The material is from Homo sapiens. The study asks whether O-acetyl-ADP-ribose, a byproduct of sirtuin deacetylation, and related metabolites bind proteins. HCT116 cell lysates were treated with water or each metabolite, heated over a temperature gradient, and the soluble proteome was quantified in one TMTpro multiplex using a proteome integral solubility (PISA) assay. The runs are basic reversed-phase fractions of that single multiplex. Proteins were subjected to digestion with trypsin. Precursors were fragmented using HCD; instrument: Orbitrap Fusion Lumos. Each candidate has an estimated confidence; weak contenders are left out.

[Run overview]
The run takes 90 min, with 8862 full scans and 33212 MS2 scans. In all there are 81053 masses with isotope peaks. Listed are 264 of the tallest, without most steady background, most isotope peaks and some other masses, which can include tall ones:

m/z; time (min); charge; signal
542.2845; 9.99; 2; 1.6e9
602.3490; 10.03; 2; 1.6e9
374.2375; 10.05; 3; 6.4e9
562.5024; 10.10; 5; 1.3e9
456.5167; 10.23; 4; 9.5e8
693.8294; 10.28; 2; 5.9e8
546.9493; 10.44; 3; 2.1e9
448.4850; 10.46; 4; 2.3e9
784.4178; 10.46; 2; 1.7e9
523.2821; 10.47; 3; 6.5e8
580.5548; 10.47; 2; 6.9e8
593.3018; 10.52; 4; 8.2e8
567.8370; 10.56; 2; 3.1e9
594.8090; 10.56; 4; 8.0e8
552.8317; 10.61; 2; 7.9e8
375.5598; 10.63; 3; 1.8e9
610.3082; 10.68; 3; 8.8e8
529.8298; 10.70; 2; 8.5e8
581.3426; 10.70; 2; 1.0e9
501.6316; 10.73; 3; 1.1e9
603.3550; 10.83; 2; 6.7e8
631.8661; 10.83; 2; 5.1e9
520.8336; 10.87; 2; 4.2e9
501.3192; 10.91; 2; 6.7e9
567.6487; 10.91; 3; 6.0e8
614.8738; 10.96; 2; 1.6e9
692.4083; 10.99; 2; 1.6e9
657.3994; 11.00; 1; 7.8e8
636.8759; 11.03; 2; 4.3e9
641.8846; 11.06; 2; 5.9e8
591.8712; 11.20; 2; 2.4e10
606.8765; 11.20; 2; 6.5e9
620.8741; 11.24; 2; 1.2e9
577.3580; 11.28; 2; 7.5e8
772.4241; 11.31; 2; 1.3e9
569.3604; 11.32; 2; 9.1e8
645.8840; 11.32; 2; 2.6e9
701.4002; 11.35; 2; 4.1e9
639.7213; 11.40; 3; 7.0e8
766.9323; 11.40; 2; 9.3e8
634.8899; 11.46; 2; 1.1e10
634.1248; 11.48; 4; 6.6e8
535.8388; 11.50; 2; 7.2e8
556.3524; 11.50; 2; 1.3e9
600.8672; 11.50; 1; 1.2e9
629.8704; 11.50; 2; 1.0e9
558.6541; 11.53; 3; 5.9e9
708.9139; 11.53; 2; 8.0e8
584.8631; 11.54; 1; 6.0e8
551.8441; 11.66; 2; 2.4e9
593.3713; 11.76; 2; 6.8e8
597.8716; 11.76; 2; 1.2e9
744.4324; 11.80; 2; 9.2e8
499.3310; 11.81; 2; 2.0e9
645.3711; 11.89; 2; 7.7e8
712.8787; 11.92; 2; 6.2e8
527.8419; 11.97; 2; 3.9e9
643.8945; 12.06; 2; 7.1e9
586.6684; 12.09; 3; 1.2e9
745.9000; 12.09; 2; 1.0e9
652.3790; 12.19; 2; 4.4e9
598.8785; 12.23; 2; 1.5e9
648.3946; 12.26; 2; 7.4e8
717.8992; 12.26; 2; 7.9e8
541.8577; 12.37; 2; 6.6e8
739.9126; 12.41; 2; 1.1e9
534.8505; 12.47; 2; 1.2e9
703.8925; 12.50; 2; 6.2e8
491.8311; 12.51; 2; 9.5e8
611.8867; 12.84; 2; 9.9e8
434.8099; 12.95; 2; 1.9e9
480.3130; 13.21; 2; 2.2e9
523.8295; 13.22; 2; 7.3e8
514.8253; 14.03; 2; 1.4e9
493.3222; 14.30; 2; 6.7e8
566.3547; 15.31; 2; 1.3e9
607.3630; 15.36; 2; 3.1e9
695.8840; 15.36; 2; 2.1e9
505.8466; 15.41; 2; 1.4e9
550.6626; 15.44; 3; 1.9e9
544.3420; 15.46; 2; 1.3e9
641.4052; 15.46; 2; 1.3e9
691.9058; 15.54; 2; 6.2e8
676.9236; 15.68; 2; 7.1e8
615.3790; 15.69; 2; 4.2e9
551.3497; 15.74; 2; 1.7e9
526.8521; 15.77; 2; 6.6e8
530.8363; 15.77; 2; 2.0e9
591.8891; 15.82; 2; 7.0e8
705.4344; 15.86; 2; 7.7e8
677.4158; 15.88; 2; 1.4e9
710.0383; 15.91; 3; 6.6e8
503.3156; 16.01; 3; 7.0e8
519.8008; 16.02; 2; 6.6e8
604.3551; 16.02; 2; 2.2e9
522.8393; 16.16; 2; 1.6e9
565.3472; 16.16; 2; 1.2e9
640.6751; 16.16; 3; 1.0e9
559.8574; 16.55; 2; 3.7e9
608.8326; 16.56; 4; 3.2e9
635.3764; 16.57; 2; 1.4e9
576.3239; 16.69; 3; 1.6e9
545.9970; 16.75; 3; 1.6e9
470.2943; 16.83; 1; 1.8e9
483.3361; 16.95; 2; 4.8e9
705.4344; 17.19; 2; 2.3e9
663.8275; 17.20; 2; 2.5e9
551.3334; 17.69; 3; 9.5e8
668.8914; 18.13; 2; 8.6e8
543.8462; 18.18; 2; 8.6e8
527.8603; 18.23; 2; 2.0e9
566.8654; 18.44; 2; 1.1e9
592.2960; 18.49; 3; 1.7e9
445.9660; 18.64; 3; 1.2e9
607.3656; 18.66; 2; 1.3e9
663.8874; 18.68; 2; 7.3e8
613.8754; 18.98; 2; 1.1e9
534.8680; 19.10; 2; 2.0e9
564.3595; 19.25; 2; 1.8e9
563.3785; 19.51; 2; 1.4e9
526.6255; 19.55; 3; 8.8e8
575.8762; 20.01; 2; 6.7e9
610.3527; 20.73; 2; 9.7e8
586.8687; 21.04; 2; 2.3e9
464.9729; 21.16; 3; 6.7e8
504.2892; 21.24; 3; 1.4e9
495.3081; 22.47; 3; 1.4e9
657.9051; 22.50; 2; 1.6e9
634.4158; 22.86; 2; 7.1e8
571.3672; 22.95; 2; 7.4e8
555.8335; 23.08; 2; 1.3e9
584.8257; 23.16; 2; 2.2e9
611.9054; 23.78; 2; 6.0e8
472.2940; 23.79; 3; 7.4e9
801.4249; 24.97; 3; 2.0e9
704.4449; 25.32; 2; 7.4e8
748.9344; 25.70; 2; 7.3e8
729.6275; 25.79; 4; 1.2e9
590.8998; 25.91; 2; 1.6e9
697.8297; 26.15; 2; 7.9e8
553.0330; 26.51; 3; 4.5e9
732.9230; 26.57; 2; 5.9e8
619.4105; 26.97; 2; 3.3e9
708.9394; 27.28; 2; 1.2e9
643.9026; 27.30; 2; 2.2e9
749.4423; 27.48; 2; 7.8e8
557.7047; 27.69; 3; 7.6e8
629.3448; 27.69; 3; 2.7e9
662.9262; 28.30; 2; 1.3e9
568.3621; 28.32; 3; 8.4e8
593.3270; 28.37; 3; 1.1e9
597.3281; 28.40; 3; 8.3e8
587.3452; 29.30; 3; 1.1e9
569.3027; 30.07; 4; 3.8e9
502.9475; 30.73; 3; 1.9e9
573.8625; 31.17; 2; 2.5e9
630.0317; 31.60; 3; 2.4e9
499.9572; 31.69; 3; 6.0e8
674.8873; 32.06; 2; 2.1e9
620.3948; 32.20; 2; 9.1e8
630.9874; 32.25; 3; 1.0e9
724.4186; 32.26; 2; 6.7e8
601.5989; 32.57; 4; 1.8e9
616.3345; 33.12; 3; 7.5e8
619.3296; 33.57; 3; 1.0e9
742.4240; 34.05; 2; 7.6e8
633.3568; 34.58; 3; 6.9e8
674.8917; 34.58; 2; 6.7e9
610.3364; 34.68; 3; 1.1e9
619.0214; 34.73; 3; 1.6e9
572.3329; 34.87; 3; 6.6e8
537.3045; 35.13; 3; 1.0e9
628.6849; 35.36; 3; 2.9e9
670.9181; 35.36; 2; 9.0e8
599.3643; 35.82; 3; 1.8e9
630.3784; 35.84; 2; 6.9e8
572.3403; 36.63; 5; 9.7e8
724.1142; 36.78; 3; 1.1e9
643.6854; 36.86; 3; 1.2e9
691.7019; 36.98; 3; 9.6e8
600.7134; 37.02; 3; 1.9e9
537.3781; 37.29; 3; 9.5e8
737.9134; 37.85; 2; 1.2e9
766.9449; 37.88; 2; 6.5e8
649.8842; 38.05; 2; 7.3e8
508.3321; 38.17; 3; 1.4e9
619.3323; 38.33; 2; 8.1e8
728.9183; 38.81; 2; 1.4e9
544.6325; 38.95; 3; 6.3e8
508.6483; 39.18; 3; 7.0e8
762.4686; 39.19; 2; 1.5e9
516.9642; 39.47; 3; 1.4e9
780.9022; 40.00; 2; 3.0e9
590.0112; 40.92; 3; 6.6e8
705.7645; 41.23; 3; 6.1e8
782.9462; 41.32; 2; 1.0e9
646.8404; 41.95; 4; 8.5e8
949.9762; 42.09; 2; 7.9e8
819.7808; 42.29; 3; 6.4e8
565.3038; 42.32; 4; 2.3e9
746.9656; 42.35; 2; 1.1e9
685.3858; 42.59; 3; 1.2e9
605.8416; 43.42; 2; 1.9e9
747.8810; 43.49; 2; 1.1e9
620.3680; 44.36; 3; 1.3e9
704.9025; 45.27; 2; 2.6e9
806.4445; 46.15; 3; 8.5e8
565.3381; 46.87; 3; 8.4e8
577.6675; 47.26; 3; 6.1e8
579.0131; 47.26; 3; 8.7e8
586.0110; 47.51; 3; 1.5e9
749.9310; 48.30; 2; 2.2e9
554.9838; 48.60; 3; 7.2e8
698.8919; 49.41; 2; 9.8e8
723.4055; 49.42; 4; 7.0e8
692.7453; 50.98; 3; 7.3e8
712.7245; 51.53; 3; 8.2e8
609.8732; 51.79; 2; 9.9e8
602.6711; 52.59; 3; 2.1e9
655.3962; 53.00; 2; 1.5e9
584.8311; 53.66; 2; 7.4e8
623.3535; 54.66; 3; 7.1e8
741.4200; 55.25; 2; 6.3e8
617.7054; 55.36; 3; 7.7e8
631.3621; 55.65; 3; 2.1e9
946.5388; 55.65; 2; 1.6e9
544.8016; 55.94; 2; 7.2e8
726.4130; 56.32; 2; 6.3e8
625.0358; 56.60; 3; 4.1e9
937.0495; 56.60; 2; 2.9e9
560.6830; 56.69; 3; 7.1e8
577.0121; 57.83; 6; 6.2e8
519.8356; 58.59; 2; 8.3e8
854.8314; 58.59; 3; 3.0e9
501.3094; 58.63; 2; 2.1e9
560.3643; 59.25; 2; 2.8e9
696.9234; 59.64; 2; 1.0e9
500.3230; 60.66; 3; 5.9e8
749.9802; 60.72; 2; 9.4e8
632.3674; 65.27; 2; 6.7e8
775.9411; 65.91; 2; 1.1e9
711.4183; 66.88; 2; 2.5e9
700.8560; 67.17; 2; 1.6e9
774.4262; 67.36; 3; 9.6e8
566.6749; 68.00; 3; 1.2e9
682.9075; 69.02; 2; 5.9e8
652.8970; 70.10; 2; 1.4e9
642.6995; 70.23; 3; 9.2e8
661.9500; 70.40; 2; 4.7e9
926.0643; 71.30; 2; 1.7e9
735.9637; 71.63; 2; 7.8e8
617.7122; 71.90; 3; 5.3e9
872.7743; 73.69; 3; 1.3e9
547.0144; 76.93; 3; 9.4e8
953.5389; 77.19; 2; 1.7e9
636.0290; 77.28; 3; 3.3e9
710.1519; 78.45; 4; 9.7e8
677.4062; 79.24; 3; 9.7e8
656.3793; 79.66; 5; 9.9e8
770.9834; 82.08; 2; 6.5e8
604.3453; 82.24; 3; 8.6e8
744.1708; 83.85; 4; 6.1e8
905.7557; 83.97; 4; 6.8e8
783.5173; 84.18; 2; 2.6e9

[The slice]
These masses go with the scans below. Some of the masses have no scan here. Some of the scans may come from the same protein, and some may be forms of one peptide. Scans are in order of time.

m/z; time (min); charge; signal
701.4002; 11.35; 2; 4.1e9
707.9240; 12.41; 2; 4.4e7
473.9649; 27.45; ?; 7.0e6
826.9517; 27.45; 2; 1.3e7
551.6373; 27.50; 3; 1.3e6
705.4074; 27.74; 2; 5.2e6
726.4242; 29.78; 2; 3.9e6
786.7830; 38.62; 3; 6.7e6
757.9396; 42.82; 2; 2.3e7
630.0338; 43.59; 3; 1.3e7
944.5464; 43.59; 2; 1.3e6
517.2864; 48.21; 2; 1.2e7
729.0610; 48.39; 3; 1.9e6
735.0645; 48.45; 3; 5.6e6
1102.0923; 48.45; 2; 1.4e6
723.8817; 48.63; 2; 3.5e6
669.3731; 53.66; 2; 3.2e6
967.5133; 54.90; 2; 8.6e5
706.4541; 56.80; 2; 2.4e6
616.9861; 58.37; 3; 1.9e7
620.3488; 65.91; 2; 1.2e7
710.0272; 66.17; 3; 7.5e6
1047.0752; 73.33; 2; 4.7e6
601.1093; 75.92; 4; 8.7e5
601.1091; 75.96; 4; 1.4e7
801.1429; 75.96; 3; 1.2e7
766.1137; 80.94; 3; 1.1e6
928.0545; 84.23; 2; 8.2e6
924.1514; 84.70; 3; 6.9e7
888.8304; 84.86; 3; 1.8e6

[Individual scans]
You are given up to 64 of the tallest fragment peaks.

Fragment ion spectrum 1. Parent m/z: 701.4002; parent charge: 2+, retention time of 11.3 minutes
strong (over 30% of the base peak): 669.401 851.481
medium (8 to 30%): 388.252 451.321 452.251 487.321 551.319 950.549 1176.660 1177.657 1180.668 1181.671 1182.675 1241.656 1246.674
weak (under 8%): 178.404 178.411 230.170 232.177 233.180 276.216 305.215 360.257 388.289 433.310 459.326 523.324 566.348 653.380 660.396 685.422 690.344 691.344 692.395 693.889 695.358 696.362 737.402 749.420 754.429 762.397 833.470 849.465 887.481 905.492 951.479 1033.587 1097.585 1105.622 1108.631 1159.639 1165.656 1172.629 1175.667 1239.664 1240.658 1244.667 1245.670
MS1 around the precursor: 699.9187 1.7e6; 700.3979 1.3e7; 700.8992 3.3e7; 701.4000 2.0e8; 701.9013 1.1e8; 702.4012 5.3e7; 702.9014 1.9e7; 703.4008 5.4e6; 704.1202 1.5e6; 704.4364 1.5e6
What each peak is:
305.215	cleaved tag
433.310	y1-H2O
451.321	y1
452.251	b1
487.321	b2-CH4SO
523.324	a2
551.319	b2
566.348	y2
653.380	y3
669.401	precursor-CH4SO^2+
685.422	b4-CH4SO
692.395	precursor-H2O^2+
737.402	y4-NH3
749.420	b4
754.429	y4
833.470	y5-H2O
851.481	y5
887.481	b6-CH4SO
950.549	y6
951.479	b6
Shortlist:
* (+304.21)-M(+15.99)VPTSDK(+304.21): 99%

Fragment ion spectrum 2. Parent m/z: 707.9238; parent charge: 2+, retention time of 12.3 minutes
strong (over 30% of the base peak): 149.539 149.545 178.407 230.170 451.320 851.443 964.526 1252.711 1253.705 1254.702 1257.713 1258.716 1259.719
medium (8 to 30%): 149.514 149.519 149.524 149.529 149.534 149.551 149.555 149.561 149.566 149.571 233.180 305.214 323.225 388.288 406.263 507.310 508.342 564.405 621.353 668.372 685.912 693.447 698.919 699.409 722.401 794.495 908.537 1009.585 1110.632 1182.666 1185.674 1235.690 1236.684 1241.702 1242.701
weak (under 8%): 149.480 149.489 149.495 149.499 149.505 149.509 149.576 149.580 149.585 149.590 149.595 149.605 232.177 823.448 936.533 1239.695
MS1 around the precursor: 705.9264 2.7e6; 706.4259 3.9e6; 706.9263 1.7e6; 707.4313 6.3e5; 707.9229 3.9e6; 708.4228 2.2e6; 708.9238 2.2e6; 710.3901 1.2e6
What each peak is:
305.214	cleaved tag
406.263	b1
451.320	y1
507.310	b2
564.405	y2
621.353	b3
693.447	y3
698.919	precursor-H2O^2+
699.409	precursor-NH3^2+
722.401	b4
794.495	y4
823.448	a5
851.443	b5
908.537	y5
936.533	a6
964.526	b6
1009.585	y6
Shortlist:
* (+304.21)-TTNTELK(+304.21): 99%

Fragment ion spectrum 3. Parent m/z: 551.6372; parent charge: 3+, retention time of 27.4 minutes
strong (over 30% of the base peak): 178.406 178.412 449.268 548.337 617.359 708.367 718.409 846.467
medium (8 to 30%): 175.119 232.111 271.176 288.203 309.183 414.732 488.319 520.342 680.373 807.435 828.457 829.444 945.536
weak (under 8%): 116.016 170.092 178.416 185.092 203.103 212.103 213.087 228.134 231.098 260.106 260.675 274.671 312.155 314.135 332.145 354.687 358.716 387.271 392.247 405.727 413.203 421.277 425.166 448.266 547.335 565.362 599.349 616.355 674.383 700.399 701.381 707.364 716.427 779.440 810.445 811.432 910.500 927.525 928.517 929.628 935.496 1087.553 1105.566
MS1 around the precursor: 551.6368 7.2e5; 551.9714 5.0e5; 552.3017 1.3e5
What each peak is:
175.119	y1
203.103	TE-CO internal
213.087	TE-H2O internal
228.134	VQ internal
231.098	TE internal
232.111	VC(+57.02)-CO internal
260.106	VC(+57.02) internal
271.176	y2-NH3
288.203	y2
309.183	y5^2+
314.135	TET-H2O internal
332.145	TET internal
387.271	y3
392.247	b1
414.732	y7-H2O^2+
421.277	a2
449.268	b2
488.319	y4
520.342	a3
548.337	b3
599.349	y5-H2O
617.359	y5
680.373	a4
700.399	y6-H2O
701.381	y6-NH3
708.367	b4
718.409	y6
779.440	a5
807.435	b5
828.457	y7-H2O
829.444	y7-NH3
846.467	y7
927.525	y8-H2O
928.517	y8-NH3
935.496	b6
945.536	y8
1087.553	y9-H2O
1105.566	y9
Shortlist:
* (+304.21)-SGVC(+57.02)VQTETVLR: 99%

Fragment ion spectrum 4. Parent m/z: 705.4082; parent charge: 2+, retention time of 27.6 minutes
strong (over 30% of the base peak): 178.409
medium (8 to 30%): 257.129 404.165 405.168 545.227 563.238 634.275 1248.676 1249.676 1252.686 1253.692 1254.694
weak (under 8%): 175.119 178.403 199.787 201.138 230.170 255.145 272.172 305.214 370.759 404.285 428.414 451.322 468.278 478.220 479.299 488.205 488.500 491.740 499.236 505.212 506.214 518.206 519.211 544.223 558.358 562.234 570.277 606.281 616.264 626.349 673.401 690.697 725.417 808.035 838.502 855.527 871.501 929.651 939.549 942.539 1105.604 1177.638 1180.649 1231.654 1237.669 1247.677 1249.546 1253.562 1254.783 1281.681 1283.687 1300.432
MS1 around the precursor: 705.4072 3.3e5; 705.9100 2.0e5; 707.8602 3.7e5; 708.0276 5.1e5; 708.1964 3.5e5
What each peak is:
175.119	y1
255.145	y2-NH3
272.172	y2
305.214	cleaved tag
468.278	b1
626.349	b3
725.417	b4
838.502	b5
871.501	y8
939.549	b6
942.539	y9
Shortlist:
* (+304.21)-YASVLTAQPR: 90%

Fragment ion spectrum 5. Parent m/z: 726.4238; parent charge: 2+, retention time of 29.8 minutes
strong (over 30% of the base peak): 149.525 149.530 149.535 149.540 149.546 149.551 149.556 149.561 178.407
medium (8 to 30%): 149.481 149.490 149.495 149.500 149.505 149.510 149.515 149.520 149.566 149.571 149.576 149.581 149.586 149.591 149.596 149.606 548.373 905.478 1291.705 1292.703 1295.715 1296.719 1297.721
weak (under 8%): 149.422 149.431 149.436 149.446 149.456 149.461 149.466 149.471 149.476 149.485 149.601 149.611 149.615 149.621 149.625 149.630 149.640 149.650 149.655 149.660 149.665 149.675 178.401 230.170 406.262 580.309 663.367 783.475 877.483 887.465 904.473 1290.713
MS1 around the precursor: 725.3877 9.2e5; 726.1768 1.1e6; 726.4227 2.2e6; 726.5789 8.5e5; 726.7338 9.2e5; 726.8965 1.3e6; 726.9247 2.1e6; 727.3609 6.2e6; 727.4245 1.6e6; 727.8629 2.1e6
What each peak is:
406.262	b1
548.373	y2
904.473	b5
Shortlist:
* (+304.21)-TYTSFPK(+304.21): 75%

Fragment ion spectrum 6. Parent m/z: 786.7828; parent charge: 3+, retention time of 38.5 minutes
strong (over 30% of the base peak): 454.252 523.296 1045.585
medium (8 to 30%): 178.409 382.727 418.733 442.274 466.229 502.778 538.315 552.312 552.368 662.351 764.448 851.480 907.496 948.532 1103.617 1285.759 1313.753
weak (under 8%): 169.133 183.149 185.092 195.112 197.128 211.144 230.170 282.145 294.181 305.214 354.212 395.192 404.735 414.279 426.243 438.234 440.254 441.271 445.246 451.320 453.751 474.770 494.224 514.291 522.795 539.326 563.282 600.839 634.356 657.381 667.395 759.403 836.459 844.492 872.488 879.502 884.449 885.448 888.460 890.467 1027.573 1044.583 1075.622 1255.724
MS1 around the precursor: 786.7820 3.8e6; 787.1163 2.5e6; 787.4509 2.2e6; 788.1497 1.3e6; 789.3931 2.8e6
What each peak is:
169.133	PV-CO internal
183.149	PI-CO internal
185.092	PS internal
195.112	PP internal
197.128	PV internal
211.144	PI internal
282.145	PPS internal
294.181	PVP internal
305.214	cleaved tag
354.212	b4^2+
382.727	y4^2+
395.192	PPAE internal
414.279	a1
418.733	b5^2+
426.243	y5^2+
442.274	b1
445.246	b6-H2O^2+
451.320	y1
454.252	b6^2+
466.229	PPAEA internal
474.770	y6^2+
494.224	PPSPD internal
502.778	b7^2+
514.291	y7-H2O^2+
523.296	y7^2+
539.326	b2
552.312	b8^2+
552.368	y2
563.282	PPAEAP internal
600.839	b9^2+
657.381	b10^2+
667.395	y3
764.448	y4
836.459	b5
851.480	y5
879.502	a6
907.496	b6
948.532	y6
1027.573	y7-H2O
1045.585	y7
1075.622	a8
1103.617	b8
1255.724	y9
1285.759	a10
1313.753	b10
Shortlist:
* (+304.21)-HPPAEAPVPIPPSPDTK(+304.21): 99%

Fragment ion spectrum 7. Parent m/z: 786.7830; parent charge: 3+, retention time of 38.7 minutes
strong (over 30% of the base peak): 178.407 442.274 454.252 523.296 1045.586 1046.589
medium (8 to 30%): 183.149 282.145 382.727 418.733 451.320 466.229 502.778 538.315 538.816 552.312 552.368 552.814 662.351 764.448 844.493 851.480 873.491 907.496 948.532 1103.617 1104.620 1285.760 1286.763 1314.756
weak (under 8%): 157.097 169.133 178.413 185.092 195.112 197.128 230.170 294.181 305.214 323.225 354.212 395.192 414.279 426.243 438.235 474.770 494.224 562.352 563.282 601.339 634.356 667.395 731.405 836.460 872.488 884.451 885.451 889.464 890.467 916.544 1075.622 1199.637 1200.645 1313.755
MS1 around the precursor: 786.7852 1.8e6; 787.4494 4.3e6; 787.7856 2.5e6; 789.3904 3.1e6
The same precursor as scan 6 and at about the same time. The peaks in common include scan 6's y4, y4^2+, y5, y5^2+, y6, y6^2+, y7 and y7^2+.
What each peak is:
157.097	PS-CO internal
169.133	PV-CO internal
185.092	PS internal
195.112	PP internal
197.128	PV internal
282.145	PPS internal
294.181	PVP internal
305.214	cleaved tag
354.212	b4^2+
382.727	y4^2+
395.192	PPAE internal
414.279	a1
418.733	b5^2+
426.243	y5^2+
442.274	b1
451.320	y1
454.252	b6^2+
466.229	PPAEA internal
474.770	y6^2+
494.224	PPSPD internal
502.778	b7^2+
523.296	y7^2+
552.312	b8^2+
552.368	y2
563.282	PPAEAP internal
667.395	y3
764.448	y4
836.460	b5
851.480	y5
907.496	b6
948.532	y6
1045.586	y7
1046.589	y7 isotope
1075.622	a8
1103.617	b8
1104.620	b8 isotope
1285.760	a10
1286.763	a10 isotope
1313.755	b10
Shortlist:
* (+304.21)-HPPAEAPVPIPPSPDTK(+304.21): 99%

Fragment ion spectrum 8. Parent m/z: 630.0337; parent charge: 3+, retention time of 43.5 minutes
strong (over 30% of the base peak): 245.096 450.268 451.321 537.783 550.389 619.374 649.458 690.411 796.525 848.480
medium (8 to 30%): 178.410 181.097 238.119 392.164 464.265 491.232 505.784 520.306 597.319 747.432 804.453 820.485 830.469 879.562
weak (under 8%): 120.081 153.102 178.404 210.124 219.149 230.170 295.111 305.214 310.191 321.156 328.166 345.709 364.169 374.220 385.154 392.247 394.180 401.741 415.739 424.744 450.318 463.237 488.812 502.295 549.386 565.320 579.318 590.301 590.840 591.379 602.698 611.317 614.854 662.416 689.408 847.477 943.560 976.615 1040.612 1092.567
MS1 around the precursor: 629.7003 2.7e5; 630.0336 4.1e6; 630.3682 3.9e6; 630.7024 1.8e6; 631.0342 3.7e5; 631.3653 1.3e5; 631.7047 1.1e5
What each peak is:
120.081	immonium F
245.096	PM(+15.99) internal
295.111	M(+15.99)F internal
305.214	cleaved tag
392.164	PM(+15.99)F internal
392.247	b1
394.180	M(+15.99)FV internal
451.321	y1
491.232	PM(+15.99)FV internal
502.295	b2-H2O
520.306	b2
550.389	y2
590.301	PM(+15.99)FVV internal
590.840	y8-H2O^2+
591.379	a3
619.374	b3
649.458	y3
662.416	a4
690.411	b4
747.432	b5
796.525	y4
820.485	a6
830.469	b6-H2O
848.480	b6
879.562	y5-CH4SO
943.560	y5
976.615	y6-CH4SO
1040.612	y6
1092.567	b8
Shortlist:
* (+304.21)-SQVAGTPM(+15.99)FVVK(+304.21): 99%

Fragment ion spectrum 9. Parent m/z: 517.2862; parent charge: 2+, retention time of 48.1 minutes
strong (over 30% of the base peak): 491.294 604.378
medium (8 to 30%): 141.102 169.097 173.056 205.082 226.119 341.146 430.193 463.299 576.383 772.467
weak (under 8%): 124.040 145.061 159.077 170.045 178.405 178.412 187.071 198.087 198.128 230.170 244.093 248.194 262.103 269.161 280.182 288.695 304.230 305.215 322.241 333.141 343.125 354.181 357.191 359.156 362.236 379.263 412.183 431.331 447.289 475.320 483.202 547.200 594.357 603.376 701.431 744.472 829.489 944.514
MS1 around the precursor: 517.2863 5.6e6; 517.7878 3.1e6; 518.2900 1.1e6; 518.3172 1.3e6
What each peak is:
141.102	PA-CO internal
145.061	GD-CO internal
169.097	PA internal
173.056	GD internal
187.071	y2-H2O
205.082	y2
226.119	PAG internal
244.093	y3-H2O
262.103	y3
305.215	cleaved tag
333.141	y4
341.146	PAGD internal
412.183	y5-H2O
430.193	y5
463.299	a1
491.294	b1
576.383	a2
604.378	b2
701.431	b3
744.472	a4
772.467	b4
829.489	b5
944.514	b6
Shortlist:
* (+304.21)-WLPAGDA: 99%

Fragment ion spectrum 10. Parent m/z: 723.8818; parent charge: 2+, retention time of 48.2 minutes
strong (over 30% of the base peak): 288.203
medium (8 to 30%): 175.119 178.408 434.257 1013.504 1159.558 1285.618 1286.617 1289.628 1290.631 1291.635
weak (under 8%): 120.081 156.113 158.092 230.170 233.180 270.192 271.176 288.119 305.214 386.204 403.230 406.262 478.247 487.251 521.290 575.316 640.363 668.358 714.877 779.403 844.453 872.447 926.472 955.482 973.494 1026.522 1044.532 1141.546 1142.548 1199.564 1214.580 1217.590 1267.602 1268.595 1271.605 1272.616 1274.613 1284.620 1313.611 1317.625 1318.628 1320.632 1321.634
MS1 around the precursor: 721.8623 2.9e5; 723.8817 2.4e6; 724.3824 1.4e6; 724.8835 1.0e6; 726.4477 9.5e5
What each peak is:
120.081	immonium F
158.092	y1-NH3
175.119	y1
270.192	y2-H2O
271.176	y2-NH3
288.119	TAD internal
288.203	y2
305.214	cleaved tag
386.204	y3-NH3
403.230	y3
406.262	a1
434.257	b1
521.290	b2
575.316	y5
640.363	a3
668.358	b3
714.877	precursor-H2O^2+
779.403	y7
844.453	a5
872.447	b5
926.472	y8
955.482	b6-H2O
973.494	b6
1013.504	y9
1026.522	b7-H2O
1044.532	b7
1141.546	b8-H2O
1159.558	b8
Shortlist:
* (+304.21)-ESFGFTADLR: 99%

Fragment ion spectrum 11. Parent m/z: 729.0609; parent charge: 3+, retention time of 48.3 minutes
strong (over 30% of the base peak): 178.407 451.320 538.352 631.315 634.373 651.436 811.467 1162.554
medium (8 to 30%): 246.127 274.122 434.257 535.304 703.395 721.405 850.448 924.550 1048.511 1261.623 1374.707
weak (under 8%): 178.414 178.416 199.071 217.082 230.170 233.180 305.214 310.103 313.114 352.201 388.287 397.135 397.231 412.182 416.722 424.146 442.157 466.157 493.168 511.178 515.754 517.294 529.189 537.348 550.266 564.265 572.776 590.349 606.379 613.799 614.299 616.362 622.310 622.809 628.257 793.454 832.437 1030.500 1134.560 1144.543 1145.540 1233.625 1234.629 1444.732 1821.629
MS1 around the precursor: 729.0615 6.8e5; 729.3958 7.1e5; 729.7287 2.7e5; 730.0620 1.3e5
What each peak is: none made
Shortlist: no peptide assigned

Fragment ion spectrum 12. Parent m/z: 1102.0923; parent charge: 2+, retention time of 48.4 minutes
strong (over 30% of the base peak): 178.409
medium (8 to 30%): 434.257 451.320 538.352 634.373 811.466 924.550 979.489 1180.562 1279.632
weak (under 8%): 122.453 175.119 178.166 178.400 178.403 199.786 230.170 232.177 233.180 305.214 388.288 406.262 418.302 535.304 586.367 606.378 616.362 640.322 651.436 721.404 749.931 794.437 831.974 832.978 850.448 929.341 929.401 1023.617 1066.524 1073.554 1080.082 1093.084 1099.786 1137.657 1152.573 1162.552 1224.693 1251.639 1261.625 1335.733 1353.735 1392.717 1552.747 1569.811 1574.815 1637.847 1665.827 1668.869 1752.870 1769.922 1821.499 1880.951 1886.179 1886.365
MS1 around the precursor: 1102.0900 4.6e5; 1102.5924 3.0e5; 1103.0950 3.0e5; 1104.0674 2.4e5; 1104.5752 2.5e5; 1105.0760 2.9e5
What each peak is:
305.214	cleaved tag
406.262	a1
434.257	b1
451.320	y1
535.304	b2
538.352	y2
606.378	a3
616.362	b3-H2O
634.373	b3
651.436	y3
721.404	b4
794.437	y4-NH3
811.466	y4
850.448	b5
924.550	y5
979.489	b6
1023.617	y6
1066.524	b7
1093.084	precursor-H2O^2+
1137.657	y7
1152.573	a8
1162.552	b8-H2O
1180.562	b8
1224.693	y8
1251.639	a9
1261.625	b9-H2O
1279.632	b9
1335.733	y9-H2O
1353.735	y9
1392.717	b10
1552.747	b11
1569.811	y11
1665.827	b12
1668.869	y12
1752.870	b13
1769.922	y13
Shortlist:
* (+304.21)-ETVSEESNVLC(+57.02)LSK(+304.21): 99%

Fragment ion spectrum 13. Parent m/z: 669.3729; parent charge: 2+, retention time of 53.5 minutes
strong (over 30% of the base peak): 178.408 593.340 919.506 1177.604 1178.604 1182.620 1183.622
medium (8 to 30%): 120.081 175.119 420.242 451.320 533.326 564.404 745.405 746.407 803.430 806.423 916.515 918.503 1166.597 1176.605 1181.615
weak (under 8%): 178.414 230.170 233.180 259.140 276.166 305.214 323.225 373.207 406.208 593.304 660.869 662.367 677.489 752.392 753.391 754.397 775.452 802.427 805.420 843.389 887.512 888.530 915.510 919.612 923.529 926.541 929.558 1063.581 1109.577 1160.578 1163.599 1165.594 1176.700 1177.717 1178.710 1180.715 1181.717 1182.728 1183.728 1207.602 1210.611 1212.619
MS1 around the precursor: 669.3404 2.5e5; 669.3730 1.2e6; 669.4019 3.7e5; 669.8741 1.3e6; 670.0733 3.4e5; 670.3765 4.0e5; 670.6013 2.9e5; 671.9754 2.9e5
What each peak is:
120.081	immonium F
175.119	y1
259.140	y2-NH3
276.166	y2
305.214	cleaved tag
406.208	y3-NH3
420.242	b1
533.326	b2
593.340	y5
745.405	b4
802.427	b5
805.420	y7
887.512	a6
915.510	b6
918.503	y8
Shortlist:
* (+304.21)-DLPDGLFTR: 99%

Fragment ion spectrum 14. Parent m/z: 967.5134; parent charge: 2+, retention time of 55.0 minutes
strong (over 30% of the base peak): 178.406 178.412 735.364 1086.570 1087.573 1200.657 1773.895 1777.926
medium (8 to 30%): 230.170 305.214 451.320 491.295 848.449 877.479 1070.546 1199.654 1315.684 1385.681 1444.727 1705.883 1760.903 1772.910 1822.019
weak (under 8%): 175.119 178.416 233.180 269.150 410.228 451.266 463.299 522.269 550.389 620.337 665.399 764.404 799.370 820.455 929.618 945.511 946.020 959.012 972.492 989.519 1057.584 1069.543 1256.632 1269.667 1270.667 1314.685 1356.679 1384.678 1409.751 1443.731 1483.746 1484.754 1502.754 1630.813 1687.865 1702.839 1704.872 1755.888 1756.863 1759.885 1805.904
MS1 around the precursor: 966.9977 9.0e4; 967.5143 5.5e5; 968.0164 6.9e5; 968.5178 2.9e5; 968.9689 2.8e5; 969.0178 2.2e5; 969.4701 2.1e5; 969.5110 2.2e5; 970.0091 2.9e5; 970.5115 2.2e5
What each peak is:
175.119	y1
305.214	cleaved tag
451.266	y3
463.299	a1
491.295	b1
522.269	PPQAQ internal
620.337	b2
735.364	b3
764.404	y6
820.455	a4
848.449	b4
945.511	b5
972.492	y8-NH3
989.519	y8
1069.543	y9-NH3
1086.570	y9
1199.654	y10
1314.685	y11
1443.731	y12
1483.746	b10
1484.754	b10 isotope
1759.885	b12
Shortlist:
* (+304.21)-WEDLPPQAQNYIR: 99%

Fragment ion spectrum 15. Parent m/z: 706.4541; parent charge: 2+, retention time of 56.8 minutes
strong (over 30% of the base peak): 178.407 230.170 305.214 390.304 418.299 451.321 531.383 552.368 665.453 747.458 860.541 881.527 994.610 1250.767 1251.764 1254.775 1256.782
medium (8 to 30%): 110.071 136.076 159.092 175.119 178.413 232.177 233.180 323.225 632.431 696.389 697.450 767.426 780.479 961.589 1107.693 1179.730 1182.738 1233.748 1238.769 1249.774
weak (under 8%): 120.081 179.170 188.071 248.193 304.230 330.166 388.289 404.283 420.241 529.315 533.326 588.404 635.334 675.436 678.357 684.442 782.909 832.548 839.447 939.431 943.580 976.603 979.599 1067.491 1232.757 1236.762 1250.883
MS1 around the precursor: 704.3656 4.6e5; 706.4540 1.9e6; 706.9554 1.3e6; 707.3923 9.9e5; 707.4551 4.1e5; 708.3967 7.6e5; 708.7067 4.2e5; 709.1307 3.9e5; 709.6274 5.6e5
What each peak is:
305.214	cleaved tag
330.166	LTD internal
390.304	a1
418.299	b1
451.321	y1
531.383	b2
552.368	y2
632.431	b3
665.453	y3
697.450	precursor-H2O^2+
747.458	b4
780.479	y4
832.548	a5
860.541	b5
881.527	y5
943.580	b6-H2O
961.589	b6
976.603	y6-H2O
994.610	y6
Shortlist:
* (+304.21)-ILTDITK(+304.21): 99%

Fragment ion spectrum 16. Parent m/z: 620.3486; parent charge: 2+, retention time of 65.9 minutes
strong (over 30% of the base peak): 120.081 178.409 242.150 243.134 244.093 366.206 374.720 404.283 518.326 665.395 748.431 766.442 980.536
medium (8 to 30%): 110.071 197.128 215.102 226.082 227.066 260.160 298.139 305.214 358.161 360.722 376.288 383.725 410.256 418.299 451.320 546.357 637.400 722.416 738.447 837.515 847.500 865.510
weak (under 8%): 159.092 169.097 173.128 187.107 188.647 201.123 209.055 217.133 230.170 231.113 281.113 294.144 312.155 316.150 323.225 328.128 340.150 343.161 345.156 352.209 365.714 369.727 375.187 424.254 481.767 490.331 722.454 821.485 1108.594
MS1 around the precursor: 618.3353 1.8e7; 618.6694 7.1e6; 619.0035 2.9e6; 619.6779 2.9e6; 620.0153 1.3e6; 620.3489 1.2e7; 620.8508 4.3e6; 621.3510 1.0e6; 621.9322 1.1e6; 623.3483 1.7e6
What each peak is:
120.081	immonium F
173.128	TV-CO internal
187.107	VD-CO internal
201.123	TV internal
215.102	VD internal
242.150	y2-H2O
243.134	y2-NH3
244.093	DQ internal
260.160	y2
298.139	TVD-H2O internal
305.214	cleaved tag
316.150	TVD internal
343.161	VDQ internal
358.161	y3-NH3
375.187	y3
376.288	a1
404.283	b1
490.331	a2
518.326	b2
637.400	a3
665.395	b3
738.447	a4
748.431	b4-H2O
766.442	b4
837.515	a5
847.500	b5-H2O
865.510	b5
980.536	b6
1108.594	b7
Shortlist:
* (+304.21)-VNFTVDQI: 99%

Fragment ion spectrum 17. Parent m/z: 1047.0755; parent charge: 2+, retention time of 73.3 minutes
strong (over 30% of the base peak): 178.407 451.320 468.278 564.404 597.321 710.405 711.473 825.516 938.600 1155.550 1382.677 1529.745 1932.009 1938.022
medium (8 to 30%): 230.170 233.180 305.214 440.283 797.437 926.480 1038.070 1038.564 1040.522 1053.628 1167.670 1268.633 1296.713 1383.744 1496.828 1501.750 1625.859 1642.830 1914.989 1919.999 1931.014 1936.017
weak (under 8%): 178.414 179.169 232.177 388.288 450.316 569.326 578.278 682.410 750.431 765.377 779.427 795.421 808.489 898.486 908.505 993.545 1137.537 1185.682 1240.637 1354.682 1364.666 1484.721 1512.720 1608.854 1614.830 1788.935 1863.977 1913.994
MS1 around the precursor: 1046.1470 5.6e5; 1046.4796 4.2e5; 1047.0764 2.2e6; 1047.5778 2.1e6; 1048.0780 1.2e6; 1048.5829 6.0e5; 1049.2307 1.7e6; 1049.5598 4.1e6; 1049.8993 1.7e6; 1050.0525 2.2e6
What each peak is:
305.214	cleaved tag
440.283	a1
451.320	y1
468.278	b1
564.404	y2
569.326	a2
597.321	b2
682.410	a3
710.405	b3
711.473	y3
779.427	b4-H2O
797.437	b4
808.489	y4-NH3
825.516	y4
898.486	a5
926.480	b5
938.600	y5
1038.070	precursor-H2O^2+
1038.564	precursor-NH3^2+
1040.522	b6
1053.628	y6
1137.537	b7-H2O
1155.550	b7
1167.670	y7
1240.637	a8
1268.633	b8
1296.713	y8
1354.682	a9
1364.666	b9-H2O
1382.677	b9
1383.744	y9
1496.828	y10
1501.750	a10
1512.720	b10-NH3
1529.745	b10
1608.854	y11-NH3
1614.830	a11
1625.859	y11
1642.830	b11
Shortlist:
* (+304.21)-YELSENDLNFIK(+304.21): 99%

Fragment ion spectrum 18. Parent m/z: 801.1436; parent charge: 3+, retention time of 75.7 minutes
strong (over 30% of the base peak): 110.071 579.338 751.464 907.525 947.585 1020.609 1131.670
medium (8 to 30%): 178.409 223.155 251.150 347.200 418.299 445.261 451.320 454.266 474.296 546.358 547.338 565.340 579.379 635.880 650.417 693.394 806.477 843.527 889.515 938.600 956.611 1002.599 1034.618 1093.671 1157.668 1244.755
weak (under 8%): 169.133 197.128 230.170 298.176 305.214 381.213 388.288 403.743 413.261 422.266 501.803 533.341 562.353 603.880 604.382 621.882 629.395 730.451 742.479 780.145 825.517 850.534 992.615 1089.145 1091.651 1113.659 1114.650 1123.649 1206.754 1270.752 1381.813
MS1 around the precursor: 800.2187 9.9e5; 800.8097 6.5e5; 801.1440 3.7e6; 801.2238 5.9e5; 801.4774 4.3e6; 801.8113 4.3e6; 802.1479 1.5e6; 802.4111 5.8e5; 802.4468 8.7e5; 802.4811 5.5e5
What each peak is:
110.071	immonium H
169.133	PV-CO internal
197.128	PV internal
223.155	IH-CO internal
251.150	IH internal
298.176	LPS internal
305.214	cleaved tag
381.213	PSPV internal
418.299	b1
451.320	y1
474.296	y6^2+
546.358	b2
562.353	y2-NH3
579.338	b7^2+
579.379	y2
629.395	b3-CH4SO
635.880	b8^2+
650.417	y3
693.394	b3
742.479	b4-CH4SO
751.464	y4
806.477	b4
843.527	b5-CH4SO
850.534	y5
889.515	b5-H2O
907.525	b5
947.585	y6
956.611	b6-CH4SO
992.615	a6
1002.599	b6-H2O
1020.609	b6
1034.618	y7
1093.671	b7-CH4SO
1113.659	y8-H2O
1114.650	y8-NH3
1131.670	y8
1157.668	b7
1206.754	b8-CH4SO
1244.755	y9
1270.752	b8
1381.813	y10
Shortlist:
* (+304.21)-LQM(+15.99)ITIHLPSPVTAQK(+304.21): 99%

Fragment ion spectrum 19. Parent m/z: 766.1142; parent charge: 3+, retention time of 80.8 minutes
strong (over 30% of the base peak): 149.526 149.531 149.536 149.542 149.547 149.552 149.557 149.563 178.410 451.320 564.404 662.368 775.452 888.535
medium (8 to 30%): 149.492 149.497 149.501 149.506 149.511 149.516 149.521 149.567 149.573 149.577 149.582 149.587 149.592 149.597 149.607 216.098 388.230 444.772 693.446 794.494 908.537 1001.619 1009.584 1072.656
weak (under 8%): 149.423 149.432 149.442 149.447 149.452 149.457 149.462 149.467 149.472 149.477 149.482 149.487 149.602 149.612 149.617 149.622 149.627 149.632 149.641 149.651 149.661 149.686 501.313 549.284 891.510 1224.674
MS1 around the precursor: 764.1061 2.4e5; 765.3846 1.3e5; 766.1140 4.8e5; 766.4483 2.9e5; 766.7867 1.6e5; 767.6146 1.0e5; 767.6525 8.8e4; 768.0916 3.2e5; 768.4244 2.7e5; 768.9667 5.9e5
Against scan 2, this peptide measures about 881.49 Da heavier. Recurring here: scan 2's y1, y2, y3, y4, y5 and y6.
What each peak is:
451.320	y1
549.284	b2
564.404	y2
662.368	b3
693.446	y3
775.452	b4
794.494	y4
888.535	b5
891.510	y5-NH3
908.537	y5
1001.619	b6
1009.584	y6
1072.656	b7
1224.674	y8
Shortlist:
* (+304.21)-N(+0.98)EIIILANTTNTELK(+304.21): 95%

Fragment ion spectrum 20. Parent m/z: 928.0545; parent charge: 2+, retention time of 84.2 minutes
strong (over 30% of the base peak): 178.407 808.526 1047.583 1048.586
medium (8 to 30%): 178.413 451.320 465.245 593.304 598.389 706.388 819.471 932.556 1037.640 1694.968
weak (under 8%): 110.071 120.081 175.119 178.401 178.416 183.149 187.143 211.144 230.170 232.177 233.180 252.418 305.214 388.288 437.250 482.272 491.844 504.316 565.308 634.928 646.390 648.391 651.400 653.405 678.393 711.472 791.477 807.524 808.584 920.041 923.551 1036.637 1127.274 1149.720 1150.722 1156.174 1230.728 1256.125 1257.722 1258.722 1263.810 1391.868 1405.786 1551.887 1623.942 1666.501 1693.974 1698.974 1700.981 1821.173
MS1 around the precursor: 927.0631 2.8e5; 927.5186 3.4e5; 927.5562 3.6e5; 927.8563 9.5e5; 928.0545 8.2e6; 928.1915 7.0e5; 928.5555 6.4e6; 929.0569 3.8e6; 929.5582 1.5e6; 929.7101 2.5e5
What each peak is:
120.081	immonium F
183.149	PI-CO internal
211.144	PI internal
305.214	cleaved tag
437.250	a1
451.320	y1
465.245	b1
565.308	a2
593.304	b2
598.389	y2
678.393	a3
706.388	b3
711.472	y3
791.477	a4
808.526	y4
819.471	b4
923.551	y5
932.556	b5
1036.637	y6
1047.583	b6
1048.586	b6 isotope
1149.720	y7
1150.722	y7 isotope
1257.722	b8
Shortlist:
* (+304.21)-C(+57.02)QLILDPIFK(+304.21): 99%

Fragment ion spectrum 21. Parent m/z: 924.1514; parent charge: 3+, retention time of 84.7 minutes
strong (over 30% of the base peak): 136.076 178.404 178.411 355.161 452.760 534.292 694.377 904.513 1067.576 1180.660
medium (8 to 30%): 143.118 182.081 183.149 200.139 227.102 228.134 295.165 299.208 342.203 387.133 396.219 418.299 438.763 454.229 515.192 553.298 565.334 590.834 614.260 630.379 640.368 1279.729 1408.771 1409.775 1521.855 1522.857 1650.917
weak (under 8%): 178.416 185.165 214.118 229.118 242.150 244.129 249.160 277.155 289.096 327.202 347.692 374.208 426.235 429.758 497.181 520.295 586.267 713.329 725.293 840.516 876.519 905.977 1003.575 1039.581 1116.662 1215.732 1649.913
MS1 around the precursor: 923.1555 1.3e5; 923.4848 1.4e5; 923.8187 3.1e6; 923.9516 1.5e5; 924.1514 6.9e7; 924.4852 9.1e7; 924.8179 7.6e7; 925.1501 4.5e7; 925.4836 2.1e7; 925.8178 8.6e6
What each peak is:
136.076	immonium Y
182.081	y1
214.118	VGG internal
228.134	GGI internal
277.155	y2-H2O
295.165	y2
327.202	QVV internal
342.203	LVE internal
355.161	PEQ internal
374.208	PIY internal
387.133	C(+57.02)PE internal
418.299	b1
454.229	PEQV internal
515.192	QC(+57.02)PE internal
553.298	PEQVV internal
565.334	b2
630.379	b3-CH4SO
694.377	b3
840.516	b5-CH4SO
876.519	a5
904.513	b5
1003.575	b6-CH4SO
1039.581	a6
1067.576	b6
1116.662	b7-CH4SO
1180.660	b7
1215.732	b8-CH4SO
1279.729	b8
1408.771	b9
1409.775	b9 isotope
1521.855	b10
1522.857	b10 isotope
1649.913	b11
1650.917	b11 isotope
Shortlist:
* (+304.21)-LM(+15.99)EPIYLVEIQC(+57.02)PEQVVGGIY: 99%

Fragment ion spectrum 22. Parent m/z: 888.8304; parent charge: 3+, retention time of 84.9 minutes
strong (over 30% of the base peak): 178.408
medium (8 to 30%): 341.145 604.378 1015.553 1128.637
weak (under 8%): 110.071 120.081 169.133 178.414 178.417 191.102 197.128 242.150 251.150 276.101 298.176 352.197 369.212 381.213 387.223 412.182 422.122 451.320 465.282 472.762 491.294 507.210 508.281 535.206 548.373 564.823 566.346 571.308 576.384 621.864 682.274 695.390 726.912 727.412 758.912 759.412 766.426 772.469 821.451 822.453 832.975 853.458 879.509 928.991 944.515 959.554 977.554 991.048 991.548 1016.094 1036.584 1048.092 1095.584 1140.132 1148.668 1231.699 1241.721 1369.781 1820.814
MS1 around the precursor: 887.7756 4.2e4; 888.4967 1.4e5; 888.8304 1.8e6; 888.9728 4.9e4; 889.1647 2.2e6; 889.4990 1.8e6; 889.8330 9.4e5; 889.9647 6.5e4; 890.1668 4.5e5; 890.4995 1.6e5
Compared with scan 9, this peptide measures about 1630.91 Da heavier. The peaks in common include scan 9's b1, b2, b4 and b6.
What each peak is:
110.071	immonium H
191.102	y2
298.176	LPS internal
341.145	PAGD internal
352.197	TIH internal
369.212	y4-H2O
381.213	PSPV internal
387.223	y4
412.182	PAGDA internal
465.282	ITIH internal
491.294	b1
571.308	y6
576.384	a2
604.378	b2
772.469	b4
821.451	y8
822.453	y8 isotope
944.515	b6
991.048	b15^2+
991.548	b15^2+ isotope
1015.553	b7
1128.637	b8
1148.668	y11
1231.699	y12-CH4SO
1241.721	b9
1369.781	b10
Shortlist:
* (+304.21)-WLPAGDALLQM(+15.99)ITIHLPSPVTA: 99%

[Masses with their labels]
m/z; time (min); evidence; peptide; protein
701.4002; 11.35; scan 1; (+304.21)-M(+15.99)VPTSDK(+304.21); EEF2
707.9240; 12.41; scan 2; (+304.21)-TTNTELK(+304.21); TWF1
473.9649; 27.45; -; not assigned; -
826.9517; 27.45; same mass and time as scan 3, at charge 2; (+304.21)-SGVC(+57.02)VQTETVLR; EEF2
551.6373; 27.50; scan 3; (+304.21)-SGVC(+57.02)VQTETVLR; EEF2
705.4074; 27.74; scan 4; (+304.21)-YASVLTAQPR; EEF2
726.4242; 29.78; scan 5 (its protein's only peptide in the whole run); (+304.21)-TYTSFPK(+304.21) (uncertain); BLTP3B, if the peptide is right (rests on one peptide)
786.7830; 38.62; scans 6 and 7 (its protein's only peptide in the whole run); (+304.21)-HPPAEAPVPIPPSPDTK(+304.21); STK11 (rests on one peptide)
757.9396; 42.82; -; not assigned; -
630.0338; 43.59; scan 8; (+304.21)-SQVAGTPM(+15.99)FVVK(+304.21); EEF2
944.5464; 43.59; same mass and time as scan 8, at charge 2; (+304.21)-SQVAGTPM(+15.99)FVVK(+304.21); EEF2
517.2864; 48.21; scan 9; (+304.21)-WLPAGDA; EEF2
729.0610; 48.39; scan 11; not assigned; -
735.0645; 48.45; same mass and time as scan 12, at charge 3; (+304.21)-ETVSEESNVLC(+57.02)LSK(+304.21); EEF2
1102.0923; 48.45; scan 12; (+304.21)-ETVSEESNVLC(+57.02)LSK(+304.21); EEF2
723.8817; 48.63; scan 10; (+304.21)-ESFGFTADLR; EEF2
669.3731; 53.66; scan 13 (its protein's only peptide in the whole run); (+304.21)-DLPDGLFTR; ARAP1 (rests on one peptide)
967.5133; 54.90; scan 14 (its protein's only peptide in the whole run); (+304.21)-WEDLPPQAQNYIR; ADSS1 (rests on one peptide)
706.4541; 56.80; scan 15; (+304.21)-ILTDITK(+304.21); EEF2
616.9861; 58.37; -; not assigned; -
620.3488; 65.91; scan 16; (+304.21)-VNFTVDQI; EEF2
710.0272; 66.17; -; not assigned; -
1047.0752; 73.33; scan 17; (+304.21)-YELSENDLNFIK(+304.21); EEF2
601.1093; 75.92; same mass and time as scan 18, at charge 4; (+304.21)-LQM(+15.99)ITIHLPSPVTAQK(+304.21); EEF2
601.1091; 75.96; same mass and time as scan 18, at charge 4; (+304.21)-LQM(+15.99)ITIHLPSPVTAQK(+304.21); EEF2
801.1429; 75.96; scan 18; (+304.21)-LQM(+15.99)ITIHLPSPVTAQK(+304.21); EEF2
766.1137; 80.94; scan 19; (+304.21)-N(+0.98)EIIILANTTNTELK(+304.21); TWF1
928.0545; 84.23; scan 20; (+304.21)-C(+57.02)QLILDPIFK(+304.21); EEF2
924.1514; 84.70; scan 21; (+304.21)-LM(+15.99)EPIYLVEIQC(+57.02)PEQVVGGIY; EEF2
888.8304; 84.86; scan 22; (+304.21)-WLPAGDALLQM(+15.99)ITIHLPSPVTA; EEF2

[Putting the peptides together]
- Scans 1, 3, 4, 8, 9, 10, 12, 15, 16, 17, 18, 20, 21 and 22: 14 peptides of Elongation factor 2 (EEF2, P13639). These scans cover residues 2-9, 79-90, 133-144, 290-299, 343-366, 401-407, 581-594, 661-667, 730-760, 774-785 and 792-801 of its 858 residues.
- Scans 2 and 19: 2 peptides of Twinfilin-1 (TWF1, Q12792). These scans cover residues 209-223 of its 350 residues.